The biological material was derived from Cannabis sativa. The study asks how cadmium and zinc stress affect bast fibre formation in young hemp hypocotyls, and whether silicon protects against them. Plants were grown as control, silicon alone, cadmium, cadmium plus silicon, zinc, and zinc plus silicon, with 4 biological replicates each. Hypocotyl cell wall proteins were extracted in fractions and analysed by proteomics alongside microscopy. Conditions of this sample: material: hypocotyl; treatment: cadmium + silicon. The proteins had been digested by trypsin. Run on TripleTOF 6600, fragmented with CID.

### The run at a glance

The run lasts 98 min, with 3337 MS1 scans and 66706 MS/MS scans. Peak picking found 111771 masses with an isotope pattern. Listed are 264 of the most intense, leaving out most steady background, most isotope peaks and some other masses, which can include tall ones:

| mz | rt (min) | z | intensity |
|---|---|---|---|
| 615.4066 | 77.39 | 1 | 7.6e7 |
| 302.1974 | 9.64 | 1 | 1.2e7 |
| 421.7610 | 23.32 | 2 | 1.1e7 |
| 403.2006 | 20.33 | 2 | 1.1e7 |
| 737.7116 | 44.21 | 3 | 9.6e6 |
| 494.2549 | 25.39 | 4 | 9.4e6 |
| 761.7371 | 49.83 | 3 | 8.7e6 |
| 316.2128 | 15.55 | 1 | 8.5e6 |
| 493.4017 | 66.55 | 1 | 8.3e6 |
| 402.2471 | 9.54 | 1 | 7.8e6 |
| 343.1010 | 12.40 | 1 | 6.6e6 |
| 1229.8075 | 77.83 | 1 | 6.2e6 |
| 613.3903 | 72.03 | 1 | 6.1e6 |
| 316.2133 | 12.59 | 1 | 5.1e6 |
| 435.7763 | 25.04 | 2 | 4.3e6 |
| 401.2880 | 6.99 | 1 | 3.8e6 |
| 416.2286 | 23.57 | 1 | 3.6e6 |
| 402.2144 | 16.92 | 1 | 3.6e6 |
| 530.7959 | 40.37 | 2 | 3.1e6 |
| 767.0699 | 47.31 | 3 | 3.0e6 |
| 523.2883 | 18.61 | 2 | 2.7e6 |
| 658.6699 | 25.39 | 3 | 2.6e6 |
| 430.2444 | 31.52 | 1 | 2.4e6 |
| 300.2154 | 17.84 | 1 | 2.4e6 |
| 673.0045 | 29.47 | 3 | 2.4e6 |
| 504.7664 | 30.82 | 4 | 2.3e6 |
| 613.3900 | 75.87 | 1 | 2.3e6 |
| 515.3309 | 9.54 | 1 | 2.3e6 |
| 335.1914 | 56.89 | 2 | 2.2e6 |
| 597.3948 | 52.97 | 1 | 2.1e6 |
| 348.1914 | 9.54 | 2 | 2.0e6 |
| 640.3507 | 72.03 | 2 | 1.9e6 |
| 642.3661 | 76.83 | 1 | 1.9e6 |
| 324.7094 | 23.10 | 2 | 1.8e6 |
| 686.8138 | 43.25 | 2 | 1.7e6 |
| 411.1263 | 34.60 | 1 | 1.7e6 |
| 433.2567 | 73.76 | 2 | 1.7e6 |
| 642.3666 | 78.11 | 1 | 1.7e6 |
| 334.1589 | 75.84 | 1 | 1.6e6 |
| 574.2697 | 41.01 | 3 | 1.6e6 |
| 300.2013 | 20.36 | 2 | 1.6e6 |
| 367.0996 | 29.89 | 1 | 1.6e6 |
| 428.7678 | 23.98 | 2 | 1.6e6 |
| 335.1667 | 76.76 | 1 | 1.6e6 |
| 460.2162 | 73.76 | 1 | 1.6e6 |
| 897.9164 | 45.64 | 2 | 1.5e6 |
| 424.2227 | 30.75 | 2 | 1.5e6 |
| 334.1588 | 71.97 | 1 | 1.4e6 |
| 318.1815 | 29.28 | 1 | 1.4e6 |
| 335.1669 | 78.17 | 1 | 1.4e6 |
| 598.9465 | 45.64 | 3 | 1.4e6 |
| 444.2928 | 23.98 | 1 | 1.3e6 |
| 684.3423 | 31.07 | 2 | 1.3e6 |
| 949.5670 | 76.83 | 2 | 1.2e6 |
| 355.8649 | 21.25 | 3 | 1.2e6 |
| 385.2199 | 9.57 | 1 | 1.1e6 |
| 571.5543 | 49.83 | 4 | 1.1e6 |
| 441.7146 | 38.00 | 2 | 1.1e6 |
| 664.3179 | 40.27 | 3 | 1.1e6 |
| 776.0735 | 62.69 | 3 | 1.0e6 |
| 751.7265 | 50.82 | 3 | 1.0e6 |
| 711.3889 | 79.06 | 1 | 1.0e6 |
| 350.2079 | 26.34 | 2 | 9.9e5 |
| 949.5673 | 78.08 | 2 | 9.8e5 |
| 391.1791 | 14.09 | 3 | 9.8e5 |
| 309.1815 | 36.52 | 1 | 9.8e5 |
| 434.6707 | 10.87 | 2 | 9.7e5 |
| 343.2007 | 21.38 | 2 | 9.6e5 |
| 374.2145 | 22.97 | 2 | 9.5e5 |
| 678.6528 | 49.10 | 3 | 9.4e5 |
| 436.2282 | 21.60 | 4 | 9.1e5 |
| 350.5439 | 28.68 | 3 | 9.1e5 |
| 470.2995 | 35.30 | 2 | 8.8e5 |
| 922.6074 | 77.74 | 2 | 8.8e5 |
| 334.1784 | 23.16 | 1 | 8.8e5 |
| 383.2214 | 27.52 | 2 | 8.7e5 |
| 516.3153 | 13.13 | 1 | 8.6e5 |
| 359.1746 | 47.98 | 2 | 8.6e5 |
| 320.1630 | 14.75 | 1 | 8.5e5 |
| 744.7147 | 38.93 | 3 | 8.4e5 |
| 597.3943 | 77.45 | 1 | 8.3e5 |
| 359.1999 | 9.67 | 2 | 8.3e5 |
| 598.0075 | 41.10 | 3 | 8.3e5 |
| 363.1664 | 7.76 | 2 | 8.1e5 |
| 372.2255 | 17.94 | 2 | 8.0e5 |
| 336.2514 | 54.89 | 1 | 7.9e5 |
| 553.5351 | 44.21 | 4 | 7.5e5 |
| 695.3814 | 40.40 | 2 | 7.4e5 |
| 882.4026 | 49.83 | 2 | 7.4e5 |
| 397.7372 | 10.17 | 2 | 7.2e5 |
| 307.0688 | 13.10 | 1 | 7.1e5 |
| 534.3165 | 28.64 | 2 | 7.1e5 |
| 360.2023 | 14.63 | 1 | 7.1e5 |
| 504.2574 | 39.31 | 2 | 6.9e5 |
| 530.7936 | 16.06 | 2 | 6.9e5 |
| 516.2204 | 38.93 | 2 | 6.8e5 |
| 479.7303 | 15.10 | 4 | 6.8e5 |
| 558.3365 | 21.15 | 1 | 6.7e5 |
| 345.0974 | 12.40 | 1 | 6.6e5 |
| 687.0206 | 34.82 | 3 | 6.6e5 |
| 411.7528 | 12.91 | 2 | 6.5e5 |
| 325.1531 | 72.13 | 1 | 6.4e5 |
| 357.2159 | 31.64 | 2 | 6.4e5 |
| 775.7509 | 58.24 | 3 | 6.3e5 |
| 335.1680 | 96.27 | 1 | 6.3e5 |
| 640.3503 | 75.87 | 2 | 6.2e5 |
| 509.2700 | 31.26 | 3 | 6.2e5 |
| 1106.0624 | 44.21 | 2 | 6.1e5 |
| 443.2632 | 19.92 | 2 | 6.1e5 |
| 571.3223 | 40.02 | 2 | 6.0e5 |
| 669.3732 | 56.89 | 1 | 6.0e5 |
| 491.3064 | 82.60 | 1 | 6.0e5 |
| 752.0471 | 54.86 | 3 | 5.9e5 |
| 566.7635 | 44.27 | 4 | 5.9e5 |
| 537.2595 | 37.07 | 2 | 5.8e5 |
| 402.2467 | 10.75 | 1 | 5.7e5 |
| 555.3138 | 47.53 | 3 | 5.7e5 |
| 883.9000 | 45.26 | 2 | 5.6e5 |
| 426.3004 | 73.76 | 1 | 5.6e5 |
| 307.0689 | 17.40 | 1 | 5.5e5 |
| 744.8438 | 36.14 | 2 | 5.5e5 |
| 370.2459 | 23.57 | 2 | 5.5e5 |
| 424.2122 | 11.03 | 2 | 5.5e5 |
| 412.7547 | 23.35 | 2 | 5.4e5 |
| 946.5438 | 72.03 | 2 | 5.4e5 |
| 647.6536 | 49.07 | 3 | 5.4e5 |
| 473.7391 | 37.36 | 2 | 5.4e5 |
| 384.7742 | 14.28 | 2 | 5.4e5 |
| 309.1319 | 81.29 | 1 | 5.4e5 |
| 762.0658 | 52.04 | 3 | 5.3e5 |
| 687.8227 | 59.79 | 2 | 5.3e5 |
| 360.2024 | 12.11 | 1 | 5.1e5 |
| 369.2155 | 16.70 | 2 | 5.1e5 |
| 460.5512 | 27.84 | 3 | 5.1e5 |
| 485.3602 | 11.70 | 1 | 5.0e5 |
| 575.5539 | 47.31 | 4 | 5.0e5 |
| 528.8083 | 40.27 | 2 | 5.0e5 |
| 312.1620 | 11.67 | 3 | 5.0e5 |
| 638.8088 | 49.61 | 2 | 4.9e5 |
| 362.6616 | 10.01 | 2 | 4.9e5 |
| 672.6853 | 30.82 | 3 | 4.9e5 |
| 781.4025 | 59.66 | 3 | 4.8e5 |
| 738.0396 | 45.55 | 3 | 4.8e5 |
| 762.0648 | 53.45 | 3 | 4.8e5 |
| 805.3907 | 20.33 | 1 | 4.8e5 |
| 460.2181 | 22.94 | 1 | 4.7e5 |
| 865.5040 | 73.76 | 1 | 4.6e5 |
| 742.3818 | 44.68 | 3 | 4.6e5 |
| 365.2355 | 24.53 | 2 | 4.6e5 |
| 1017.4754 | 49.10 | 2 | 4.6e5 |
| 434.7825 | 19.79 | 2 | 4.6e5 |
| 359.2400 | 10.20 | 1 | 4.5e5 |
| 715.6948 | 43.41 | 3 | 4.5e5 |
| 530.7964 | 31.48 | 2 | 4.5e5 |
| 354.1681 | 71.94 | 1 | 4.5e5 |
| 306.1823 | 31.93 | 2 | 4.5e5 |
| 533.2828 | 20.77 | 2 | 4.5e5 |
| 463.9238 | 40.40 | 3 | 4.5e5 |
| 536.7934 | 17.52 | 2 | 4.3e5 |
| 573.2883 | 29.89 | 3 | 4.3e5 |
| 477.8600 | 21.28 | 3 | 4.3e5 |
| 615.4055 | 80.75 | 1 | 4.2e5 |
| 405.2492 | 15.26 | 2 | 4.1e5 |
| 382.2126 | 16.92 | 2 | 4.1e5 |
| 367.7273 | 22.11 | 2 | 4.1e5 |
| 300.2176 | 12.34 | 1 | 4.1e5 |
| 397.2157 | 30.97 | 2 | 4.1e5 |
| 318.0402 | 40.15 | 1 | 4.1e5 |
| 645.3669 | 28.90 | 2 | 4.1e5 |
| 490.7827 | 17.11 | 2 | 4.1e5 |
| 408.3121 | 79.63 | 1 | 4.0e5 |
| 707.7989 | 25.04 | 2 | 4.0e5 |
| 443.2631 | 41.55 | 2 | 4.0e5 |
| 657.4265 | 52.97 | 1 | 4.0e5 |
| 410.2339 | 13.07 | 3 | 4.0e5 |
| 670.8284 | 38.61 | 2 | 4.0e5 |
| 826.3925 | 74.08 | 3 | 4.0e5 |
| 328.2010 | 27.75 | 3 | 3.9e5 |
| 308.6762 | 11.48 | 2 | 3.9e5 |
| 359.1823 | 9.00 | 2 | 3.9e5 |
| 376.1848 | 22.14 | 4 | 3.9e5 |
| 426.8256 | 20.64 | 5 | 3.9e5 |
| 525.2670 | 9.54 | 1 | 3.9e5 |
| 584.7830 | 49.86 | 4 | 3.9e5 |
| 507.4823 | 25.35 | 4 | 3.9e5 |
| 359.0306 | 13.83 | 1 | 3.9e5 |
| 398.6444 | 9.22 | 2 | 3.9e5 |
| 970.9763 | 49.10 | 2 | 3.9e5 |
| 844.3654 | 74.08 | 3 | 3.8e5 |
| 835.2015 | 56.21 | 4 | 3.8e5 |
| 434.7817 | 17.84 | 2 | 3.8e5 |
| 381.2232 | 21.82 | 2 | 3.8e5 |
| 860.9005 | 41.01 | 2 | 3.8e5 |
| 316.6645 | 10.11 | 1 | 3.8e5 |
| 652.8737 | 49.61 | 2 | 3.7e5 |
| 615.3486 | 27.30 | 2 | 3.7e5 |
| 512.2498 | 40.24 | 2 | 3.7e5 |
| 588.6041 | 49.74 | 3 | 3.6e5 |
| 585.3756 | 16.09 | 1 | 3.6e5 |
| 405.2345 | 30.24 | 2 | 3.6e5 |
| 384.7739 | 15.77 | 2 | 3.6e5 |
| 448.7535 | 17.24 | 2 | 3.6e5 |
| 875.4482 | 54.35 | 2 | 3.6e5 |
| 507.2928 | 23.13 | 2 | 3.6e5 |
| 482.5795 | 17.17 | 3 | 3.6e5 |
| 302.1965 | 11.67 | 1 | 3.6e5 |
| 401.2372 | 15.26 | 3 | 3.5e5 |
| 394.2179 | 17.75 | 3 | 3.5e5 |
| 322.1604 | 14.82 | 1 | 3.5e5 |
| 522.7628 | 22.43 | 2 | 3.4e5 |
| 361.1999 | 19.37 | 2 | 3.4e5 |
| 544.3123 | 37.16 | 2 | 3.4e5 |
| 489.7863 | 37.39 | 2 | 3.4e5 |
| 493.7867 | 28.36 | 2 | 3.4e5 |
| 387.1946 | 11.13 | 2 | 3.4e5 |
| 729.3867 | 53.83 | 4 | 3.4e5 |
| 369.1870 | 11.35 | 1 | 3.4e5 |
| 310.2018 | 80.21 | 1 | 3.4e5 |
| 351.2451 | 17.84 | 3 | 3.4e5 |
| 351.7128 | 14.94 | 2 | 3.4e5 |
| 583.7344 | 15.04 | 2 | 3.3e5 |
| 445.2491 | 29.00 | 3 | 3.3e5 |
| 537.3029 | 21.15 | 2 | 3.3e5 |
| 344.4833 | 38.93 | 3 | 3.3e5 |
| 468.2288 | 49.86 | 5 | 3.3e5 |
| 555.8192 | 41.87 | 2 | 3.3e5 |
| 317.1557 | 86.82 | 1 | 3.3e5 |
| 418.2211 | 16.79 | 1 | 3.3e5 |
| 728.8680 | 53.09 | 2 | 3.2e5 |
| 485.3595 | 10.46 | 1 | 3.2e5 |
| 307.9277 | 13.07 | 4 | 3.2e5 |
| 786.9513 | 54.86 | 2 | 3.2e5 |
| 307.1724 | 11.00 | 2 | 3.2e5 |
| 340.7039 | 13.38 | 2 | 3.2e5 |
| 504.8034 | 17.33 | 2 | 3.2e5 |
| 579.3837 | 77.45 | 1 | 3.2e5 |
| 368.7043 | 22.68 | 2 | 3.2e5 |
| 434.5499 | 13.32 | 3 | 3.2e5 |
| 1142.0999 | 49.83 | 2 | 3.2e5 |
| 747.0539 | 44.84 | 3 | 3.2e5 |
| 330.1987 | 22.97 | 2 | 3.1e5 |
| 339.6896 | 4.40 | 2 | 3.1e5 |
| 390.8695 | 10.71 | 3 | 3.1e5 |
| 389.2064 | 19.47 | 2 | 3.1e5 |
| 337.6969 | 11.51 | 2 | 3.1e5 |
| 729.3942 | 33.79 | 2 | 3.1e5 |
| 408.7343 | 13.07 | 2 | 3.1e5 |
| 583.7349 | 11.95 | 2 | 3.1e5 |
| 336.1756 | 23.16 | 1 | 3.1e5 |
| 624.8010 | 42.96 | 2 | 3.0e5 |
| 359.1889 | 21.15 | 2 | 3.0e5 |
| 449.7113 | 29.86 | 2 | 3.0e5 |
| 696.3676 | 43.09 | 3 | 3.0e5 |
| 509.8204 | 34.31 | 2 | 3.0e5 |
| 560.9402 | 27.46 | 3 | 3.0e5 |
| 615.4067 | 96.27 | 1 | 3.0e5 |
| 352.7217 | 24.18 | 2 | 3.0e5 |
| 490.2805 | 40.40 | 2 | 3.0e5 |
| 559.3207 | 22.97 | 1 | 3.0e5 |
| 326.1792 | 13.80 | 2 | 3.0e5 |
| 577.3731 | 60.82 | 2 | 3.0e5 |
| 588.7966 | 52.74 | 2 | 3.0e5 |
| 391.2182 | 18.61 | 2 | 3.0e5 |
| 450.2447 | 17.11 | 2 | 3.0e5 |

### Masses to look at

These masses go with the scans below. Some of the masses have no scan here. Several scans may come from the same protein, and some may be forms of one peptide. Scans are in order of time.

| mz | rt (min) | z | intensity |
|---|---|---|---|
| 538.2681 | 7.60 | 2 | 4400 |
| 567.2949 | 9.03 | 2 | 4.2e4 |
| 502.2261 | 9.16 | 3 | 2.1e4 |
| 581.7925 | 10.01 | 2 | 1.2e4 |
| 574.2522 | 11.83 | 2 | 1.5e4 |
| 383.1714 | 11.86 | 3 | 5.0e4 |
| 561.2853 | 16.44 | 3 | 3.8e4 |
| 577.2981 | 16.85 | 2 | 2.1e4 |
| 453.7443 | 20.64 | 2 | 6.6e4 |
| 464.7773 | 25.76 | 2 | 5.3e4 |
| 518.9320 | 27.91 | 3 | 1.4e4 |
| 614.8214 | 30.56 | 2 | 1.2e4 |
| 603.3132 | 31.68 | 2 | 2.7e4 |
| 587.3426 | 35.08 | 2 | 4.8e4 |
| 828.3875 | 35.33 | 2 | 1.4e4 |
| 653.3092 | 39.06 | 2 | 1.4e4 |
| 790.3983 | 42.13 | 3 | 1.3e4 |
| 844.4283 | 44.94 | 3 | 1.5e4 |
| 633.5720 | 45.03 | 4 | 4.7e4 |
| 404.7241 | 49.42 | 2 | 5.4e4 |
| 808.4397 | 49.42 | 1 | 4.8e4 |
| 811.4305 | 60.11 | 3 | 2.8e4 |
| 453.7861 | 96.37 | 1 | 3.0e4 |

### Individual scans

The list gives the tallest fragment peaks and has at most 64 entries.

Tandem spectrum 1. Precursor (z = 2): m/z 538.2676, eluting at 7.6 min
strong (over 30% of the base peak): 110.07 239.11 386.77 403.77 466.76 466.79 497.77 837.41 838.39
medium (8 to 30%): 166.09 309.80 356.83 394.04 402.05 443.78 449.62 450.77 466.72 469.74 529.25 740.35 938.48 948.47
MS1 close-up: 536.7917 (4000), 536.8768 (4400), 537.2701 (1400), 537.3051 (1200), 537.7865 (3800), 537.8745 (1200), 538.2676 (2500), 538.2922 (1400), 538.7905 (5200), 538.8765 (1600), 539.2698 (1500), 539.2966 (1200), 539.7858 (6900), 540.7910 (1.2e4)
Fragment matches: 740.35 [y6], 837.41 [y7 +P], 469.74 [y8++ +T], 239.11 [b2 +HT], 529.25 [p-H2O++], 110.07 [immonium H]
Candidate: HTPSNYQTK, toss-up
From: Low-temperature-induced 65 kDa protein (LOC115716021, A0A803R2Q3), if the peptide is right

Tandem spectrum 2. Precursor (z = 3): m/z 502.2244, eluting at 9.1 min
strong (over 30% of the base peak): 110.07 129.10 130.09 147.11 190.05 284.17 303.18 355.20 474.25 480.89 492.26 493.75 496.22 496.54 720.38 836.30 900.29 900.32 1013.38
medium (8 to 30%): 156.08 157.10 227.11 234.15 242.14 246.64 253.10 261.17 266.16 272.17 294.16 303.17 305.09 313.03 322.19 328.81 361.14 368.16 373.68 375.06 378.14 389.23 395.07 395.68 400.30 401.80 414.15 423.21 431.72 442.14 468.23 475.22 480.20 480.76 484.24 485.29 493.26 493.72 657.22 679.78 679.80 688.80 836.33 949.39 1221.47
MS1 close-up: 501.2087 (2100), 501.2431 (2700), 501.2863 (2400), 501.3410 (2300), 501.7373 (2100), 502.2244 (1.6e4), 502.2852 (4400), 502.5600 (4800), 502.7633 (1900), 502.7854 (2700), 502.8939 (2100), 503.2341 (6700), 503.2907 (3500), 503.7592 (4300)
Fragment matches: 147.11 [y1 +K], 284.17 [y2 +H], 355.20 [y3 +A], 492.26 [y4 +H], 303.18 [y5++ +I], 720.38 [y6 +D], 468.23 [y8++ +SQ], 190.05 [b1 +[Acetyl]-M[Oxidation]], 305.09 [b2 +D], 442.14 [b3 +H], 657.22 [b5 +QS], 900.32 [b7 +QD], 1013.38 [b8 +I], 1221.47 [b10 +HA], 679.78 [b11++ +H], 129.10 [y1-H2O], 130.09 [y1-NH3], 378.14 [b3-CH4SO], 414.15 [a3], 480.89 [p-CH4SO+++], 496.22 [p-H2O+++], 496.54 [p-NH3+++], 110.07 [immonium H]
Candidate: [Acetyl]-M[Oxidation]DHQSQDIHAHK, near certain
From: Low-temperature-induced 65 kDa protein (LOC115716021, A0A803R2Q3)

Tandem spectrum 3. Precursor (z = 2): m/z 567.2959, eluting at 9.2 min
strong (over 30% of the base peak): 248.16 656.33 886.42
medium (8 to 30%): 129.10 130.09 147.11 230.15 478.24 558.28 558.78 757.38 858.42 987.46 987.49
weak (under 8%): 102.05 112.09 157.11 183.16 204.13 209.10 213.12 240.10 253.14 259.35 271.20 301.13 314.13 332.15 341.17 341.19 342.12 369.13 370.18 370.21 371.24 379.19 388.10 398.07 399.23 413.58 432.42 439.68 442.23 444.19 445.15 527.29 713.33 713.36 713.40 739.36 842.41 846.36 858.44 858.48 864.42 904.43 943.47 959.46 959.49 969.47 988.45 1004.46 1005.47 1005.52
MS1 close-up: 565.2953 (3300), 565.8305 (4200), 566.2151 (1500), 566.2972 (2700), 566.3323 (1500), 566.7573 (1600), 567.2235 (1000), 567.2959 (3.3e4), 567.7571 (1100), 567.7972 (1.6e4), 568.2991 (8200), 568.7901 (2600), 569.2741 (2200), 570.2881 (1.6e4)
Fragment matches: 147.11 [y1 +K], 248.16 [y2 +T], 478.24 [y4 +TE], 399.23 [b3 +RLE], 527.29 [b4 +Q], 656.33 [b5 +E], 757.38 [b6 +T], 379.19 [b6++], 886.42 [b7 +E], 987.46 [b8 +T], 129.10 [y1-H2O], 130.09 [y1-NH3], 230.15 [y2-H2O], 846.36 [y7-H2O], 959.46 [y8-H2O], 739.36 [b6-H2O], 969.47 [b8-H2O], 371.24 [a3], 858.42 [a7], 558.28 [p-H2O++], 558.78 [p-NH3++], 102.05 [immonium E], 112.09 [immonium R-NH3]
Candidate: RLEQETETK, near certain
From: V-type proton ATPase subunit G (F8388_008677, A0A7J6GGV2)

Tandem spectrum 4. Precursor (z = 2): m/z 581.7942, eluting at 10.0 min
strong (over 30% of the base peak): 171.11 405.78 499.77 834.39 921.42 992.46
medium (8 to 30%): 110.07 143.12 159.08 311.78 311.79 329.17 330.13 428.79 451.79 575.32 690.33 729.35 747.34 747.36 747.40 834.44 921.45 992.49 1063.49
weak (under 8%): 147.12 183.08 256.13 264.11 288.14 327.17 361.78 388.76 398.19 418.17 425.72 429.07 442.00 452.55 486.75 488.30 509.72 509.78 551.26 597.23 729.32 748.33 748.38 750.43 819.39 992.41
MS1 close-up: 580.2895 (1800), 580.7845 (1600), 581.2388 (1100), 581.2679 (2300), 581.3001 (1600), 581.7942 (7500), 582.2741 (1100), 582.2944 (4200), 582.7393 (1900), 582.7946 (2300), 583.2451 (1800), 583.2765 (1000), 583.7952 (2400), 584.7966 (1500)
Fragment matches: 575.32 [y6], 690.33 [y7 +D], 747.36 [y8 +G], 834.39 [y9 +S], 921.42 [y10 +S], 992.46 [y11 +A], 1063.49 [y12 +A], 171.11 [b2 +VA], 729.35 [y8-H2O], 143.12 [a2]
Candidate: VAASSGDSGANVK, near certain
From: V-type proton ATPase subunit G (F8388_008677, A0A7J6GGV2)

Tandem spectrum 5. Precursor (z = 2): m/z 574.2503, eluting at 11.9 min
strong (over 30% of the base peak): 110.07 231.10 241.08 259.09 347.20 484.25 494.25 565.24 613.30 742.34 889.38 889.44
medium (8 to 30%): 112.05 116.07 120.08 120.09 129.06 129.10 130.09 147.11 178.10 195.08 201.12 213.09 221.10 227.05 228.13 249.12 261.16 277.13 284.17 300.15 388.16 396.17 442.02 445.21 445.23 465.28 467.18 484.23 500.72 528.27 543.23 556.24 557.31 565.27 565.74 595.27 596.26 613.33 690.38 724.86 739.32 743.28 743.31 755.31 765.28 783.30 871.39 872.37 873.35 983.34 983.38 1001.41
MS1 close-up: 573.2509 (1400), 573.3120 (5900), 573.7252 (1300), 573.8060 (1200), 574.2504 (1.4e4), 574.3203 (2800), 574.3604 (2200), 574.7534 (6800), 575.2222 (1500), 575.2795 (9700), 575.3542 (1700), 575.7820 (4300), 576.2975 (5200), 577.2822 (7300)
Fragment matches: 147.11 [y1 +K], 347.20 [y3 +AE], 484.25 [y4 +H], 613.30 [y5 +E], 742.34 [y6 +E], 445.21 [y7++ +F], 259.09 [b2 +EE], 129.10 [y1-H2O], 130.09 [y1-NH3], 595.27 [y5-H2O], 596.26 [y5-NH3], 871.39 [y7-H2O], 872.37 [y7-NH3], 1001.41 [y8-NH3], 500.72 [y8-H2O++], 241.08 [b2-H2O], 388.16 [b3-H2O], 783.30 [b6-H2O], 983.38 [b8-H2O], 231.10 [a2], 565.24 [p-H2O++], 565.74 [p-NH3++], 110.07 [immonium H], 120.08 [immonium F]
Candidate: EEFEEHAEK, near certain
From: ACB domain-containing protein (G4B88_001270, A0A7J6I0G3)

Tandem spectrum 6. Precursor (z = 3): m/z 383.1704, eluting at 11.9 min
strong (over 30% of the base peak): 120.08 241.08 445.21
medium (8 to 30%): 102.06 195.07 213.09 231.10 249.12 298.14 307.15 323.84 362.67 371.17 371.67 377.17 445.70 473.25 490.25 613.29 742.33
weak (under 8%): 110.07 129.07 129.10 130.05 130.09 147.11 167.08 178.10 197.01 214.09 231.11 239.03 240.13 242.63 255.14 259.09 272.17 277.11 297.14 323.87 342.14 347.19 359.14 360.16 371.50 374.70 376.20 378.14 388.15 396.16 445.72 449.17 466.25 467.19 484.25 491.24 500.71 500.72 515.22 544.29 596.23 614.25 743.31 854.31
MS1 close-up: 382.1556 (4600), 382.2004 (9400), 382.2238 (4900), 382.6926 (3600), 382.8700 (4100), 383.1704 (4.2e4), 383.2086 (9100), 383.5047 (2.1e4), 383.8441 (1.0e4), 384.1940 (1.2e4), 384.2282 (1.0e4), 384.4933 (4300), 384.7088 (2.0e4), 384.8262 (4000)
Same neutral mass as scan 5, in a different charge state and at about the same time. Recurring here: that scan's b2, y1, y3, y4, y5, y6 and y7++.
Fragment matches: 147.11 [y1 +K], 347.19 [y3 +AE], 484.25 [y4 +H], 242.63 [y4++], 613.29 [y5 +E], 307.15 [y5++], 742.33 [y6 +E], 371.67 [y6++], 445.21 [y7++ +F], 297.14 [y7+++], 259.09 [b2 +EE], 129.10 [y1-H2O], 130.09 [y1-NH3], 466.25 [y4-H2O], 298.14 [y5-H2O++], 362.67 [y6-H2O++], 500.72 [y8-H2O++], 241.08 [b2-H2O], 388.15 [b3-H2O], 102.06 [a1], 231.10 [a2], 377.17 [p-H2O+++], 467.19 [internal EEHA], 110.07 [immonium H], 120.08 [immonium F]
Candidate: EEFEEHAEK, near certain
From: ACB domain-containing protein (G4B88_001270, A0A7J6I0G3)

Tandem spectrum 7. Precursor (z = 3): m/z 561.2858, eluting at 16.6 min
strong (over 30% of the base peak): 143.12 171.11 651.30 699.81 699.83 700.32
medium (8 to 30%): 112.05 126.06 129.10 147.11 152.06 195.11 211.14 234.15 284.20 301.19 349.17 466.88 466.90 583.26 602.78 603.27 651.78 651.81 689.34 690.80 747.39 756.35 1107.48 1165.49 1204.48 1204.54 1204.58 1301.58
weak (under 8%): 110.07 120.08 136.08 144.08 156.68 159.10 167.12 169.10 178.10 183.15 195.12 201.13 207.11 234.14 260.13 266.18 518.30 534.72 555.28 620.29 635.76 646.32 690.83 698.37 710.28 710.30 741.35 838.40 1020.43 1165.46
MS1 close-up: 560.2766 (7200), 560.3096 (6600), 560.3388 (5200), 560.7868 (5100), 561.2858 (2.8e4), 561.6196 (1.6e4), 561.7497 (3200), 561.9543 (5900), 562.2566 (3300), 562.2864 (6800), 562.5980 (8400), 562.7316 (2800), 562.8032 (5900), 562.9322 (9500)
Fragment matches: 147.11 [y1 +K], 349.17 [y3 +DS], 689.34 [y6 +KPD], 1020.43 [y9 +SED], 1107.48 [y10 +S], 1204.54 [y11 +P], 602.78 [y11++], 1301.58 [y12 +P], 651.30 [y12++], 699.83 [y13++ +P], 466.88 [y13+++], 756.35 [y14++ +I], 171.11 [b2 +AV], 284.20 [b3 +I], 690.83 [y13-H2O++], 266.18 [b3-H2O], 143.12 [a2], 555.28 [p-H2O+++]
Candidate: AVIPPPSSEDKPDDSK, near certain
From: Remorin (LOC115717069, A0A803R2P2)

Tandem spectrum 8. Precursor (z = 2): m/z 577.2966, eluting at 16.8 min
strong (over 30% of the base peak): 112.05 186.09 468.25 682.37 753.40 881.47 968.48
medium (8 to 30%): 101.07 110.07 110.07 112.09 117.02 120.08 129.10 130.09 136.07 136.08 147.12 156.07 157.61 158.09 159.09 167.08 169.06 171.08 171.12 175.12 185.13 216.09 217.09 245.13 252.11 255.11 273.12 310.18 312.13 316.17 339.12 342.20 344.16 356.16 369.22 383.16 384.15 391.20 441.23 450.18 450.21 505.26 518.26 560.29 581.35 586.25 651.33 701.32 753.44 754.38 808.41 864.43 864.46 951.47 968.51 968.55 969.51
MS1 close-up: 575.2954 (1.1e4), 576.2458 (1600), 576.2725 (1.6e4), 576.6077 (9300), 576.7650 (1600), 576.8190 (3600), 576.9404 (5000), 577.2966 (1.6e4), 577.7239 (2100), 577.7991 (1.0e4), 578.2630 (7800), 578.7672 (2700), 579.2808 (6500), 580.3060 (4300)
Fragment matches: 147.12 [y1 +K], 310.18 [y2 +Y], 468.25 [y4 +GT], 682.37 [y6 +TL], 753.40 [y7 +A], 881.47 [y8 +Q], 968.51 [y9 +S], 186.09 [b2 +AN], 129.10 [y1-H2O], 130.09 [y1-NH3], 864.43 [y8-NH3], 951.47 [y9-NH3], 169.06 [b2-NH3], 255.11 [b3-H2O], 383.16 [b4-H2O], 384.15 [b4-NH3], 158.09 [a2], 245.13 [a3], 101.07 [immonium Q], 136.08 [immonium Y]
Candidate: ANSQATLGTYK, near certain
From: Fructose-bisphosphate aldolase (F8388_000689, A0A7J6E5J2)

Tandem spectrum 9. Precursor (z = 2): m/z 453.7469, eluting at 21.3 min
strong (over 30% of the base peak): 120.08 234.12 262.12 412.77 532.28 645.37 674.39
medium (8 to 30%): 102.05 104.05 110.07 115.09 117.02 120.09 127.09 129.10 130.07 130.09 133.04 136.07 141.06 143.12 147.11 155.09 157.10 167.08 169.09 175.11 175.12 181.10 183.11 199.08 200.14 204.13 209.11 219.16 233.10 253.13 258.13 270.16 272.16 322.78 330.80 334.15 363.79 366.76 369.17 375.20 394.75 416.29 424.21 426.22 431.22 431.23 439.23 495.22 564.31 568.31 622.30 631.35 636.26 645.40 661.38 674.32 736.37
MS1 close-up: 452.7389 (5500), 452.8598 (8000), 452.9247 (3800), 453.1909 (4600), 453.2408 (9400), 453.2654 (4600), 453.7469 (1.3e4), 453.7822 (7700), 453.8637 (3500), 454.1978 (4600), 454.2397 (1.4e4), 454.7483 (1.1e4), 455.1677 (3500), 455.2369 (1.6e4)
Fragment matches: 175.12 [y1 +R], 431.23 [y4 +AQG], 532.28 [y5 +T], 645.37 [y6 +I], 262.12 [b2 +NF], 375.20 [b3 +I], 258.13 [y5-NH3++], 234.12 [a2], 120.08 [immonium F]
Candidate: NFITAQGR, very likely
From: Pectinesterase (G4B88_000155, A0A7J6GKM2)

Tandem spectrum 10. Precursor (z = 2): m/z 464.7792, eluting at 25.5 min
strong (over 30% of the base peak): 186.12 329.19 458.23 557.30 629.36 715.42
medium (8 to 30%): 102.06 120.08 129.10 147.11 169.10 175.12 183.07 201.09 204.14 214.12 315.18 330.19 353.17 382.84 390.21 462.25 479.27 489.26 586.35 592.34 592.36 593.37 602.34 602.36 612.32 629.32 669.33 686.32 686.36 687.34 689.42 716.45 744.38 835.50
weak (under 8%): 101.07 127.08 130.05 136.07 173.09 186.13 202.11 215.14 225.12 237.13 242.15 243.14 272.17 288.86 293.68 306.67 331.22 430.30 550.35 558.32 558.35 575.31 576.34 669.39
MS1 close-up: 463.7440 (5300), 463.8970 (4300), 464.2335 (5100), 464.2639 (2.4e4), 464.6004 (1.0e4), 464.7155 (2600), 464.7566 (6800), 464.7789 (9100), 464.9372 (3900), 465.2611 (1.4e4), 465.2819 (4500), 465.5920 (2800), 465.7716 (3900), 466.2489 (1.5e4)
Fragment matches: 147.11 [y1 +K], 204.14 [y2 +G], 390.21 [y4 +GE], 489.26 [y5 +V], 602.36 [y6 +L], 715.42 [y7 +L], 214.12 [b2 +NV], 129.10 [y1-H2O], 186.12 [a2], 102.06 [immonium E]
Candidate: NVLLVGEGK, near certain
From: Pectinesterase (G4B88_000155, A0A7J6GKM2)

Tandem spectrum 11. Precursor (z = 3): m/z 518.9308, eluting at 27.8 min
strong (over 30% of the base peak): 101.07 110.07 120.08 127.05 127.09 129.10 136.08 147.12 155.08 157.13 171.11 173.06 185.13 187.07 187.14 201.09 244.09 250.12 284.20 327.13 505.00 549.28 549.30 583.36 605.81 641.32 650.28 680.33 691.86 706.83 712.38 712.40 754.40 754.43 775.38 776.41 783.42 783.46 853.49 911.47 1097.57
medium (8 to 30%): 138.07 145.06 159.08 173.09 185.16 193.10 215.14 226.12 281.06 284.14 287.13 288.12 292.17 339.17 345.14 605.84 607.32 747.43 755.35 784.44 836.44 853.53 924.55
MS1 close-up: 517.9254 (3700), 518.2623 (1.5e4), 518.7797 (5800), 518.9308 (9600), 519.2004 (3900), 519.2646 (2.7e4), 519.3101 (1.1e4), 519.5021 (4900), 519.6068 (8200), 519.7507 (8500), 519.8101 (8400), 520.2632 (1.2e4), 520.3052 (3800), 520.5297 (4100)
Fragment matches: 583.36 [y5], 712.40 [y6 +E], 783.42 [y7 +A], 1097.57 [y11], 549.28 [y11++], 605.81 [y12++ +L], 691.86 [y14++ +AT], 173.06 [b2 +GD], 244.09 [b3 +A], 345.14 [b4 +T], 129.10 [y1-H2O], 327.13 [b4-H2O], 145.06 [a2], 110.07 [immonium H]
Candidate: GDATLGEGAAESLHVK, very likely
From: Fructose-bisphosphate aldolase (F8388_000689, A0A7J6E5J2)

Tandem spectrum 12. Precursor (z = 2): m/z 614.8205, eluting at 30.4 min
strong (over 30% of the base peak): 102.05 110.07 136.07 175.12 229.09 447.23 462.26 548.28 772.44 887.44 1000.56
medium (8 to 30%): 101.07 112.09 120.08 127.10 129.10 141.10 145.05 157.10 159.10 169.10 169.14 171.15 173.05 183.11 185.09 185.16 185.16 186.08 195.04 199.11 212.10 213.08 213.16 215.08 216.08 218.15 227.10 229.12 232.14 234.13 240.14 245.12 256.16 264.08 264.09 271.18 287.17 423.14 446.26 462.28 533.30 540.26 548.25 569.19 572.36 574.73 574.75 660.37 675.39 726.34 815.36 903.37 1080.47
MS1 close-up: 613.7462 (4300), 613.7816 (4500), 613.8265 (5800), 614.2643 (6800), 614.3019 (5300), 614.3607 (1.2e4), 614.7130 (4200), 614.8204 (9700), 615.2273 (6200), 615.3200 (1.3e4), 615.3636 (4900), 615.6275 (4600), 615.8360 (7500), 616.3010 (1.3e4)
Fragment matches: 218.15 [y2 +AK], 462.28 [y4 +PF], 533.30 [y5 +A], 675.39 [y7 +AA], 772.44 [y8 +P], 1000.56 [y10 +LD], 229.09 [b2 +NN], 129.10 [y1-H2O], 120.08 [immonium F]
Candidate: NNLDPAAAPFAK, very likely
From: Malic enzyme (G4B88_011827, A0A7J6HC54)

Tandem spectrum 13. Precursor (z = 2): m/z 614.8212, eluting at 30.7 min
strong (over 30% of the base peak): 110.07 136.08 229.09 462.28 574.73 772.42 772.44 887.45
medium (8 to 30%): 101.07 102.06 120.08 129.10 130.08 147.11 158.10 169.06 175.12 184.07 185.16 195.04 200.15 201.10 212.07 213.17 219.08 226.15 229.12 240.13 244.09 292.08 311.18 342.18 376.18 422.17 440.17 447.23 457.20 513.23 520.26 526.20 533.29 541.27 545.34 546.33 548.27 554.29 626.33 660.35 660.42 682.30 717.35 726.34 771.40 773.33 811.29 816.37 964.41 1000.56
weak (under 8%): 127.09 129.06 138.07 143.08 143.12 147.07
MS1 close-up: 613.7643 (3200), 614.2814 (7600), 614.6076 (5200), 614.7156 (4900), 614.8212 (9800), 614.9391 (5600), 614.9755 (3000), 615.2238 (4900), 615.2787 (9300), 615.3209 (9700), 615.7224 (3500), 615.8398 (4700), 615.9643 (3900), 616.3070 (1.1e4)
Same precursor as scan 12 and at about the same time. Recurring here: that scan's b2, y8 and y10.
Fragment matches: 147.11 [y1 +K], 772.44 [y8], 887.45 [y9 +D], 1000.56 [y10 +L], 229.09 [b2 +NN], 342.18 [b3 +L], 457.20 [b4 +D], 212.07 [b2-NH3], 440.17 [b4-NH3], 201.10 [a2], 120.08 [immonium F]
Candidate: NNLDPAAAPFAK, very likely
From: Malic enzyme (G4B88_011827, A0A7J6HC54)

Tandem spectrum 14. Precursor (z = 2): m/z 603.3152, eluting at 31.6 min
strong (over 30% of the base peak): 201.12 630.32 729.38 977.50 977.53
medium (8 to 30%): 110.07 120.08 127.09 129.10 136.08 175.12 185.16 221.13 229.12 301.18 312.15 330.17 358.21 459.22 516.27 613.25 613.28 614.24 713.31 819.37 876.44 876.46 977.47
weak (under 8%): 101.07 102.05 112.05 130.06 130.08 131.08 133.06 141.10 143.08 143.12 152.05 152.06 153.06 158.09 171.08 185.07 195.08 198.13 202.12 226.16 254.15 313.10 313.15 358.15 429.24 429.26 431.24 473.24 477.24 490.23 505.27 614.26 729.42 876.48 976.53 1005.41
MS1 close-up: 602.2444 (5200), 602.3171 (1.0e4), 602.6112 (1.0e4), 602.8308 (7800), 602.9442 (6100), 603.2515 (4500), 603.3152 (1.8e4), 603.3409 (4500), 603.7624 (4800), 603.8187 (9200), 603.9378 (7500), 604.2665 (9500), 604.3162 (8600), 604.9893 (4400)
Fragment matches: 301.18 [y3 +PGK], 358.21 [y4 +G], 429.24 [y5 +A], 516.27 [y6 +S], 630.32 [y7 +N], 729.38 [y8 +V], 876.46 [y9 +F], 977.50 [y10 +T], 229.12 [b2 +DI], 477.24 [b4 +TF], 129.10 [y1-H2O], 613.28 [y7-NH3], 459.22 [b4-H2O], 201.12 [a2], 120.08 [immonium F]
Candidate: DITFVNSAGPGK, near certain
From: Pectinesterase (G4B88_000155, A0A7J6GKM2)

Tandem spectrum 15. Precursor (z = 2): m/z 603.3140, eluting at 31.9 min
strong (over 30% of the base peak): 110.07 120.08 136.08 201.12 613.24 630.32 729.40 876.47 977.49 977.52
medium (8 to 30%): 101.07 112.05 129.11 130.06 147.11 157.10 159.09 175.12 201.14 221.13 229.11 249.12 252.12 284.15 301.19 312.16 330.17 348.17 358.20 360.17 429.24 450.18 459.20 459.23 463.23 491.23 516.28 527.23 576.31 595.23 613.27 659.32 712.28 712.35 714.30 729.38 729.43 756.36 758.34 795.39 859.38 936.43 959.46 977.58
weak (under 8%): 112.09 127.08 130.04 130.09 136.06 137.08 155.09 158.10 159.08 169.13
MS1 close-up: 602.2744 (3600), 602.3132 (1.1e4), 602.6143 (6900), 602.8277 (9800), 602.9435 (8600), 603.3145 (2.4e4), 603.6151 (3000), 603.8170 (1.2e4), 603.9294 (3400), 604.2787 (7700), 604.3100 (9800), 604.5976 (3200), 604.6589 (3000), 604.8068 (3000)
The same precursor as scan 14 and at about the same time. Shared peaks include that scan's y3, y5, y6, y7, y8, y9 and y10.
Fragment matches: 147.11 [y1 +K], 301.19 [y3 +PG], 429.24 [y5 +AG], 516.28 [y6 +S], 630.32 [y7 +N], 729.38 [y8 +V], 876.47 [y9 +F], 977.52 [y10 +T], 330.17 [b3 +DIT], 576.31 [b5 +FV], 130.09 [y1-NH3], 712.35 [y8-NH3], 312.16 [b3-H2O], 459.23 [b4-H2O], 201.12 [a2], 159.08 [internal SA], 249.12 [internal TF], 120.08 [immonium F]
Candidate: DITFVNSAGPGK, near certain
From: Pectinesterase (G4B88_000155, A0A7J6GKM2)

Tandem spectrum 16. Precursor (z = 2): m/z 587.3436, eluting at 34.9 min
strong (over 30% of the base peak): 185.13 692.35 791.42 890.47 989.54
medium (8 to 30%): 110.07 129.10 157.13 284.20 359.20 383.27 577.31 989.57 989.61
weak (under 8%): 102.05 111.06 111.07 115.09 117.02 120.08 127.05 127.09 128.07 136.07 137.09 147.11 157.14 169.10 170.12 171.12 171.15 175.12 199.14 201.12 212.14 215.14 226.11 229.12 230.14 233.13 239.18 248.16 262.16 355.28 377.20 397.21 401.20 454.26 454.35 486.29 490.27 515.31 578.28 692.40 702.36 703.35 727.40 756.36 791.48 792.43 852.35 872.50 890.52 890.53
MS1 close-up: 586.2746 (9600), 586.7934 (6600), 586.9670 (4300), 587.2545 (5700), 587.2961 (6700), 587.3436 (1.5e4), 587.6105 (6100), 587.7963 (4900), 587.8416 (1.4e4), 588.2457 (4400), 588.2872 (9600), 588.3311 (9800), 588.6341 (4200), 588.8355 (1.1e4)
Fragment matches: 147.11 [y1 +K], 248.16 [y2 +T], 377.20 [y3 +E], 577.31 [y5 +SI], 692.35 [y6 +D], 791.42 [y7 +V], 890.47 [y8 +V], 989.54 [y9 +V], 185.13 [b2 +AL], 284.20 [b3 +V], 383.27 [b4 +V], 129.10 [y1-H2O], 359.20 [y3-H2O], 157.13 [a2], 401.20 [internal VVDS], 102.05 [immonium E]
Candidate: ALVVVDSIETK, near certain
From: Remorin (LOC115717069, A0A803R2P2)

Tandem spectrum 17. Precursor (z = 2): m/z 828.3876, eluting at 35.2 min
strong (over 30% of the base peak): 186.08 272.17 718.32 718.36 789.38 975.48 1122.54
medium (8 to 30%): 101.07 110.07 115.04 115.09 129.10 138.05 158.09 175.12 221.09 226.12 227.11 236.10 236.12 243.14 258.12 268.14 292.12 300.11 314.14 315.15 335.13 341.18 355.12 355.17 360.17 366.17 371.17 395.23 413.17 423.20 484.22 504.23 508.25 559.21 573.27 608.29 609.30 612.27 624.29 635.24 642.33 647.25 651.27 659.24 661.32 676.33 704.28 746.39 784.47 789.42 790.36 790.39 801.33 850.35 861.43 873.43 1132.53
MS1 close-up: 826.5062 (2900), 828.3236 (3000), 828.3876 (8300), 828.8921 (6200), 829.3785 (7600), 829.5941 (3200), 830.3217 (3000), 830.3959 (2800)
Fragment matches: 175.12 [y1 +R], 272.17 [y2 +P], 661.32 [y7], 718.36 [y8 +G], 789.38 [y9 +A], 975.48 [y10 +W], 1122.54 [y11 +F], 221.09 [b2 +YG], 292.12 [b3 +A], 850.35 [b7-NH3], 315.15 [internal WAG], 371.17 [internal GANQ]
Candidate: YGANQFWAGGGSSTPR, near certain
From: SCP domain-containing protein (A0A803PF73)

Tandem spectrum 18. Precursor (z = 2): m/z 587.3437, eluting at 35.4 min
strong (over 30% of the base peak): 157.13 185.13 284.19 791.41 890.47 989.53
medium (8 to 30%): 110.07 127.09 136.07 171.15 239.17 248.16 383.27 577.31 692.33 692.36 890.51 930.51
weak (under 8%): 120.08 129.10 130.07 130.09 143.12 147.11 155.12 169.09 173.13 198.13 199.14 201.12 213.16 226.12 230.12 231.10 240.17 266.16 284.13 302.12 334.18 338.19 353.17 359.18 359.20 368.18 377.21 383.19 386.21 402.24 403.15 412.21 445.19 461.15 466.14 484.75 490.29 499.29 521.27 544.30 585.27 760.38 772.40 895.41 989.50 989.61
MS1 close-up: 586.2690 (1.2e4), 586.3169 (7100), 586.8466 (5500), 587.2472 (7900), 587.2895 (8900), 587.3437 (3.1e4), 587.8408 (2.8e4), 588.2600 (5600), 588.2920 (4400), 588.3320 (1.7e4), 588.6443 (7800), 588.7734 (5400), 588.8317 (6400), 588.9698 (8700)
The same precursor as scan 16. Recurring here: that scan's b4, y2, y3, y5, y6, y7, y8 and y9.
Fragment matches: 248.16 [y2 +TK], 377.21 [y3 +E], 490.29 [y4 +I], 577.31 [y5 +S], 692.36 [y6 +D], 791.41 [y7 +V], 890.47 [y8 +V], 989.53 [y9 +V], 185.13 [b2 +AL], 284.19 [b3 +V], 383.27 [b4 +V], 130.09 [y1-NH3], 359.20 [y3-H2O], 157.13 [a2], 171.15 [internal VV-CO], 173.13 [internal SI-CO], 199.14 [internal VV], 201.12 [internal SI], 445.19 [internal DSIE]
Candidate: ALVVVDSIETK, near certain
From: Remorin (LOC115717069, A0A803R2P2)

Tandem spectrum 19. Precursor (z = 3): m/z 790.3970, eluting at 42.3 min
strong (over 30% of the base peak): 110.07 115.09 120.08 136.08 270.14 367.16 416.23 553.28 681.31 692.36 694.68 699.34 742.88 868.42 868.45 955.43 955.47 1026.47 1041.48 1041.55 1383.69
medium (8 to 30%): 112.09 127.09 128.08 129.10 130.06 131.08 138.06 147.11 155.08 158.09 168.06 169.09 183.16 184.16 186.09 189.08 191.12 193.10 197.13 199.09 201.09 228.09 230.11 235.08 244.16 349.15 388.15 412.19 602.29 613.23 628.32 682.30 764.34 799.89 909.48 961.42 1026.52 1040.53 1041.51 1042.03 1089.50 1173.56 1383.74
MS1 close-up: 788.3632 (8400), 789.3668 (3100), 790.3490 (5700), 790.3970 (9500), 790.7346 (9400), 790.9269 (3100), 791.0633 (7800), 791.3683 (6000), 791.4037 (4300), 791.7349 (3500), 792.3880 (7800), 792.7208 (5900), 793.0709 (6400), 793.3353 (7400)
Fragment matches: 416.23 [y4], 553.28 [y5 +H], 868.42 [y8 +SLD], 955.47 [y9 +S], 1026.52 [y10 +A], 1173.56 [y11 +F], 1383.69 [y13 +PL], 692.36 [y13++], 742.88 [y14++ +T], 799.89 [y15++ +N], 1041.51 [y20++], 694.68 [y20+++], 158.09 [y1-NH3], 270.14 [b3-H2O], 1089.50 [b22-NH3++], 110.07 [immonium H], 112.09 [immonium R-NH3], 120.08 [immonium F]
Candidate: TSVPGTEVNTPLFASSLDHGPSR, very likely
From: Low-temperature-induced 65 kDa protein (LOC115716021, A0A803R2Q3)

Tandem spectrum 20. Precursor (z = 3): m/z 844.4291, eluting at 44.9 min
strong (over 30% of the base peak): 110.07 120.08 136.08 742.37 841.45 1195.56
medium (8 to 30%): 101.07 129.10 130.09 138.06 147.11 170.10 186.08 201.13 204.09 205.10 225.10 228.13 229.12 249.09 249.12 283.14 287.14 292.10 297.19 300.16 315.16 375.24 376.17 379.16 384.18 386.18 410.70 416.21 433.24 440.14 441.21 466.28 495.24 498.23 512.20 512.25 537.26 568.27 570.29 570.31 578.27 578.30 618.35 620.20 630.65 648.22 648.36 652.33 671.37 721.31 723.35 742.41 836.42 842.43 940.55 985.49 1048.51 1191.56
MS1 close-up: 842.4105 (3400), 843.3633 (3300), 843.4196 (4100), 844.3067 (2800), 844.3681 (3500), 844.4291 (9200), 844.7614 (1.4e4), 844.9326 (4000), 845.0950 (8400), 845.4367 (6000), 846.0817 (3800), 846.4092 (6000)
Fragment matches: 433.24 [y4], 570.29 [y5 +H], 742.37 [y7 +AT], 841.45 [y8 +V], 578.30 [y11++ +SQV], 229.12 [b2 +DL], 300.16 [b3 +A], 723.35 [b7], 836.42 [b8 +I], 130.09 [y1-NH3], 416.21 [y4-NH3], 568.27 [b6-H2O], 1048.51 [b10-H2O], 1195.56 [b11-H2O], 201.13 [a2], 228.13 [internal QV], 249.12 [internal TF], 287.14 [internal GTQ], 379.16 [internal YSQ], 101.07 [immonium Q], 110.07 [immonium H], 136.08 [immonium Y]
Candidate: DLAGTQHIETFYSQVVATHQSAK, very likely
From: Pectin acetylesterase (F8388_000540, A0A7J6EZU3)

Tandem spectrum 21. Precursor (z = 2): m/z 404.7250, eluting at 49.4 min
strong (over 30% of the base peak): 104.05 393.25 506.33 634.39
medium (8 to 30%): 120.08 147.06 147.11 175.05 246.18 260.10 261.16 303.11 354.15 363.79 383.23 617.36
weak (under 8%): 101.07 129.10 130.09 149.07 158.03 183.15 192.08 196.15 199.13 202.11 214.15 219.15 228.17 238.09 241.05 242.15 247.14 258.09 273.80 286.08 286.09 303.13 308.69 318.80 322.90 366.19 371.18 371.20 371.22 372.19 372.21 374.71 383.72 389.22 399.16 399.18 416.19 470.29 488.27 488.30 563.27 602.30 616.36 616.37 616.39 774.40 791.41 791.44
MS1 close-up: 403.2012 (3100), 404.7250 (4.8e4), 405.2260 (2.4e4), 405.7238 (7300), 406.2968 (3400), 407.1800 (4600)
Fragment matches: 147.11 [y1 +K], 246.18 [y2 +V], 393.25 [y3 +F], 506.33 [y4 +L], 303.11 [b3 +MGN], 416.19 [b4 +L], 563.27 [b5 +F], 129.10 [y1-H2O], 130.09 [y1-NH3], 286.08 [b3-NH3], 104.05 [immonium M], 120.08 [immonium F]
Candidate: MGNLFVK, very likely
From: Uncharacterized protein (LOC115709281, A0AB40E6K2)

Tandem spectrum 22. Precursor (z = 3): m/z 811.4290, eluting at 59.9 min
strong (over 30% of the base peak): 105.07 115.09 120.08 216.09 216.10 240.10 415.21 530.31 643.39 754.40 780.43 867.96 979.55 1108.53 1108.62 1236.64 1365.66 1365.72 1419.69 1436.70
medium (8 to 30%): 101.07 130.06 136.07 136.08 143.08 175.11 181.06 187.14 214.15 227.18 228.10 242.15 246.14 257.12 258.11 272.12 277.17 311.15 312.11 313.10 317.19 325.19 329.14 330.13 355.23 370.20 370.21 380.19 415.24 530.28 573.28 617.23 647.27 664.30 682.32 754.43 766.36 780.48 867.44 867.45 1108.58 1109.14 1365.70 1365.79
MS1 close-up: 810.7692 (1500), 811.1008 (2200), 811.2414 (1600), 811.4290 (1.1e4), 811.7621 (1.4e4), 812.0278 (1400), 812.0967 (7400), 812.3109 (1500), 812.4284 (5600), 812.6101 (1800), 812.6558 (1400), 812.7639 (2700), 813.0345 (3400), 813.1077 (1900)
Fragment matches: 317.19 [y3 +AAR], 530.31 [y5 +VN], 643.39 [y6 +I], 979.55 [y9 +AQH], 1108.58 [y10 +E], 1236.64 [y11 +Q], 1365.70 [y12 +E], 1436.70 [y13 +A], 216.10 [b2 +SQ], 330.13 [b4 +GG], 1419.69 [y13-NH3], 682.32 [b7-NH3], 272.12 [internal AAE], 329.14 [internal AEQ]
Candidate: SQGGIQQLLAAEQEAQHIVNAAR, very likely
From: V-type proton ATPase subunit G (F8388_008677, A0A7J6GGV2)

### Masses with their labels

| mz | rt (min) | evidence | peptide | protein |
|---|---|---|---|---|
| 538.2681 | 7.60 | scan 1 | HTPSNYQTK (uncertain) | Low-temperature-induced 65 kDa protein (A0A803R2Q3), if the peptide is right |
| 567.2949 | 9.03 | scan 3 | RLEQETETK | V-type proton ATPase subunit G (A0A7J6GGV2) |
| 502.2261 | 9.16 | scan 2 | [Acetyl]-M[Oxidation]DHQSQDIHAHK | Low-temperature-induced 65 kDa protein (A0A803R2Q3) |
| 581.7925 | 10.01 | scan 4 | VAASSGDSGANVK | V-type proton ATPase subunit G (A0A7J6GGV2) |
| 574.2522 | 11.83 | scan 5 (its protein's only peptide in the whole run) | EEFEEHAEK | ACB domain-containing protein (A0A7J6I0G3) (rests on one peptide) |
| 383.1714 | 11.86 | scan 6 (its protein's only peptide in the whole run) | EEFEEHAEK | ACB domain-containing protein (A0A7J6I0G3) (rests on one peptide) |
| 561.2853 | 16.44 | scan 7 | AVIPPPSSEDKPDDSK | Remorin (A0A803R2P2) |
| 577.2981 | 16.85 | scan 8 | ANSQATLGTYK | Fructose-bisphosphate aldolase (A0A7J6E5J2) |
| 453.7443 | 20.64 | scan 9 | NFITAQGR | Pectinesterase (A0A7J6GKM2) |
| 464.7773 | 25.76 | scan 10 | NVLLVGEGK | Pectinesterase (A0A7J6GKM2) |
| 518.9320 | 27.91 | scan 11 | GDATLGEGAAESLHVK | Fructose-bisphosphate aldolase (A0A7J6E5J2) |
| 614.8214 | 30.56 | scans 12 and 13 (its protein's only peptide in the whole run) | NNLDPAAAPFAK | Malic enzyme (A0A7J6HC54) (rests on one peptide) |
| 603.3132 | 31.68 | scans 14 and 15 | DITFVNSAGPGK | Pectinesterase (A0A7J6GKM2) |
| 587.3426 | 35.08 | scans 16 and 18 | ALVVVDSIETK | Remorin (A0A803R2P2) |
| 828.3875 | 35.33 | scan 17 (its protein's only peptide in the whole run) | YGANQFWAGGGSSTPR | SCP domain-containing protein (A0A803PF73) (rests on one peptide) |
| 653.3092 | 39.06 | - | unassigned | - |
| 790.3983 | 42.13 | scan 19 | TSVPGTEVNTPLFASSLDHGPSR | Low-temperature-induced 65 kDa protein (A0A803R2Q3) |
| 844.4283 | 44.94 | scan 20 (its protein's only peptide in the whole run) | DLAGTQHIETFYSQVVATHQSAK | Pectin acetylesterase (A0A7J6EZU3) (rests on one peptide) |
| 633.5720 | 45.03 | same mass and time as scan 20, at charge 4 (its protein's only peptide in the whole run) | DLAGTQHIETFYSQVVATHQSAK | Pectin acetylesterase (A0A7J6EZU3) (rests on one peptide) |
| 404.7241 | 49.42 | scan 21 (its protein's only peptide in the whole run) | MGNLFVK | Uncharacterized protein (A0AB40E6K2) (rests on one peptide) |
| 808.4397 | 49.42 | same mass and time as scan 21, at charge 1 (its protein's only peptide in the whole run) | MGNLFVK | Uncharacterized protein (A0AB40E6K2) (rests on one peptide) |
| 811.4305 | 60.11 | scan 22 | SQGGIQQLLAAEQEAQHIVNAAR | V-type proton ATPase subunit G (A0A7J6GGV2) |
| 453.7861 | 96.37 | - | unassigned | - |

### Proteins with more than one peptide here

- Scans 2 and 19: 2 peptides of Low-temperature-induced 65 kDa protein (LOC115716021, A0A803R2Q3). These scans cover residues 1-12 and 138-160 of its 743 residues. Scan 1 may belong here too.
- Scans 3, 4 and 22: 3 peptides of V-type proton ATPase subunit G (F8388_008677, A0A7J6GGV2). These scans cover residues 6-28 and 61-82 of its 110 residues.
- Scans 7, 16 and 18: 2 peptides of Remorin (LOC115717069, A0A803R2P2). These scans cover residues 49-75 of its 213 residues.
- Scans 8 and 11: 2 peptides of Fructose-bisphosphate aldolase (F8388_000689, A0A7J6E5J2). These scans cover residues 328-354 of its 358 residues.
- Scans 9, 10, 14 and 15: 3 peptides of Pectinesterase (G4B88_000155, A0A7J6GKM2). These scans cover residues 304-312, 346-357 and 430-437 of its 566 residues.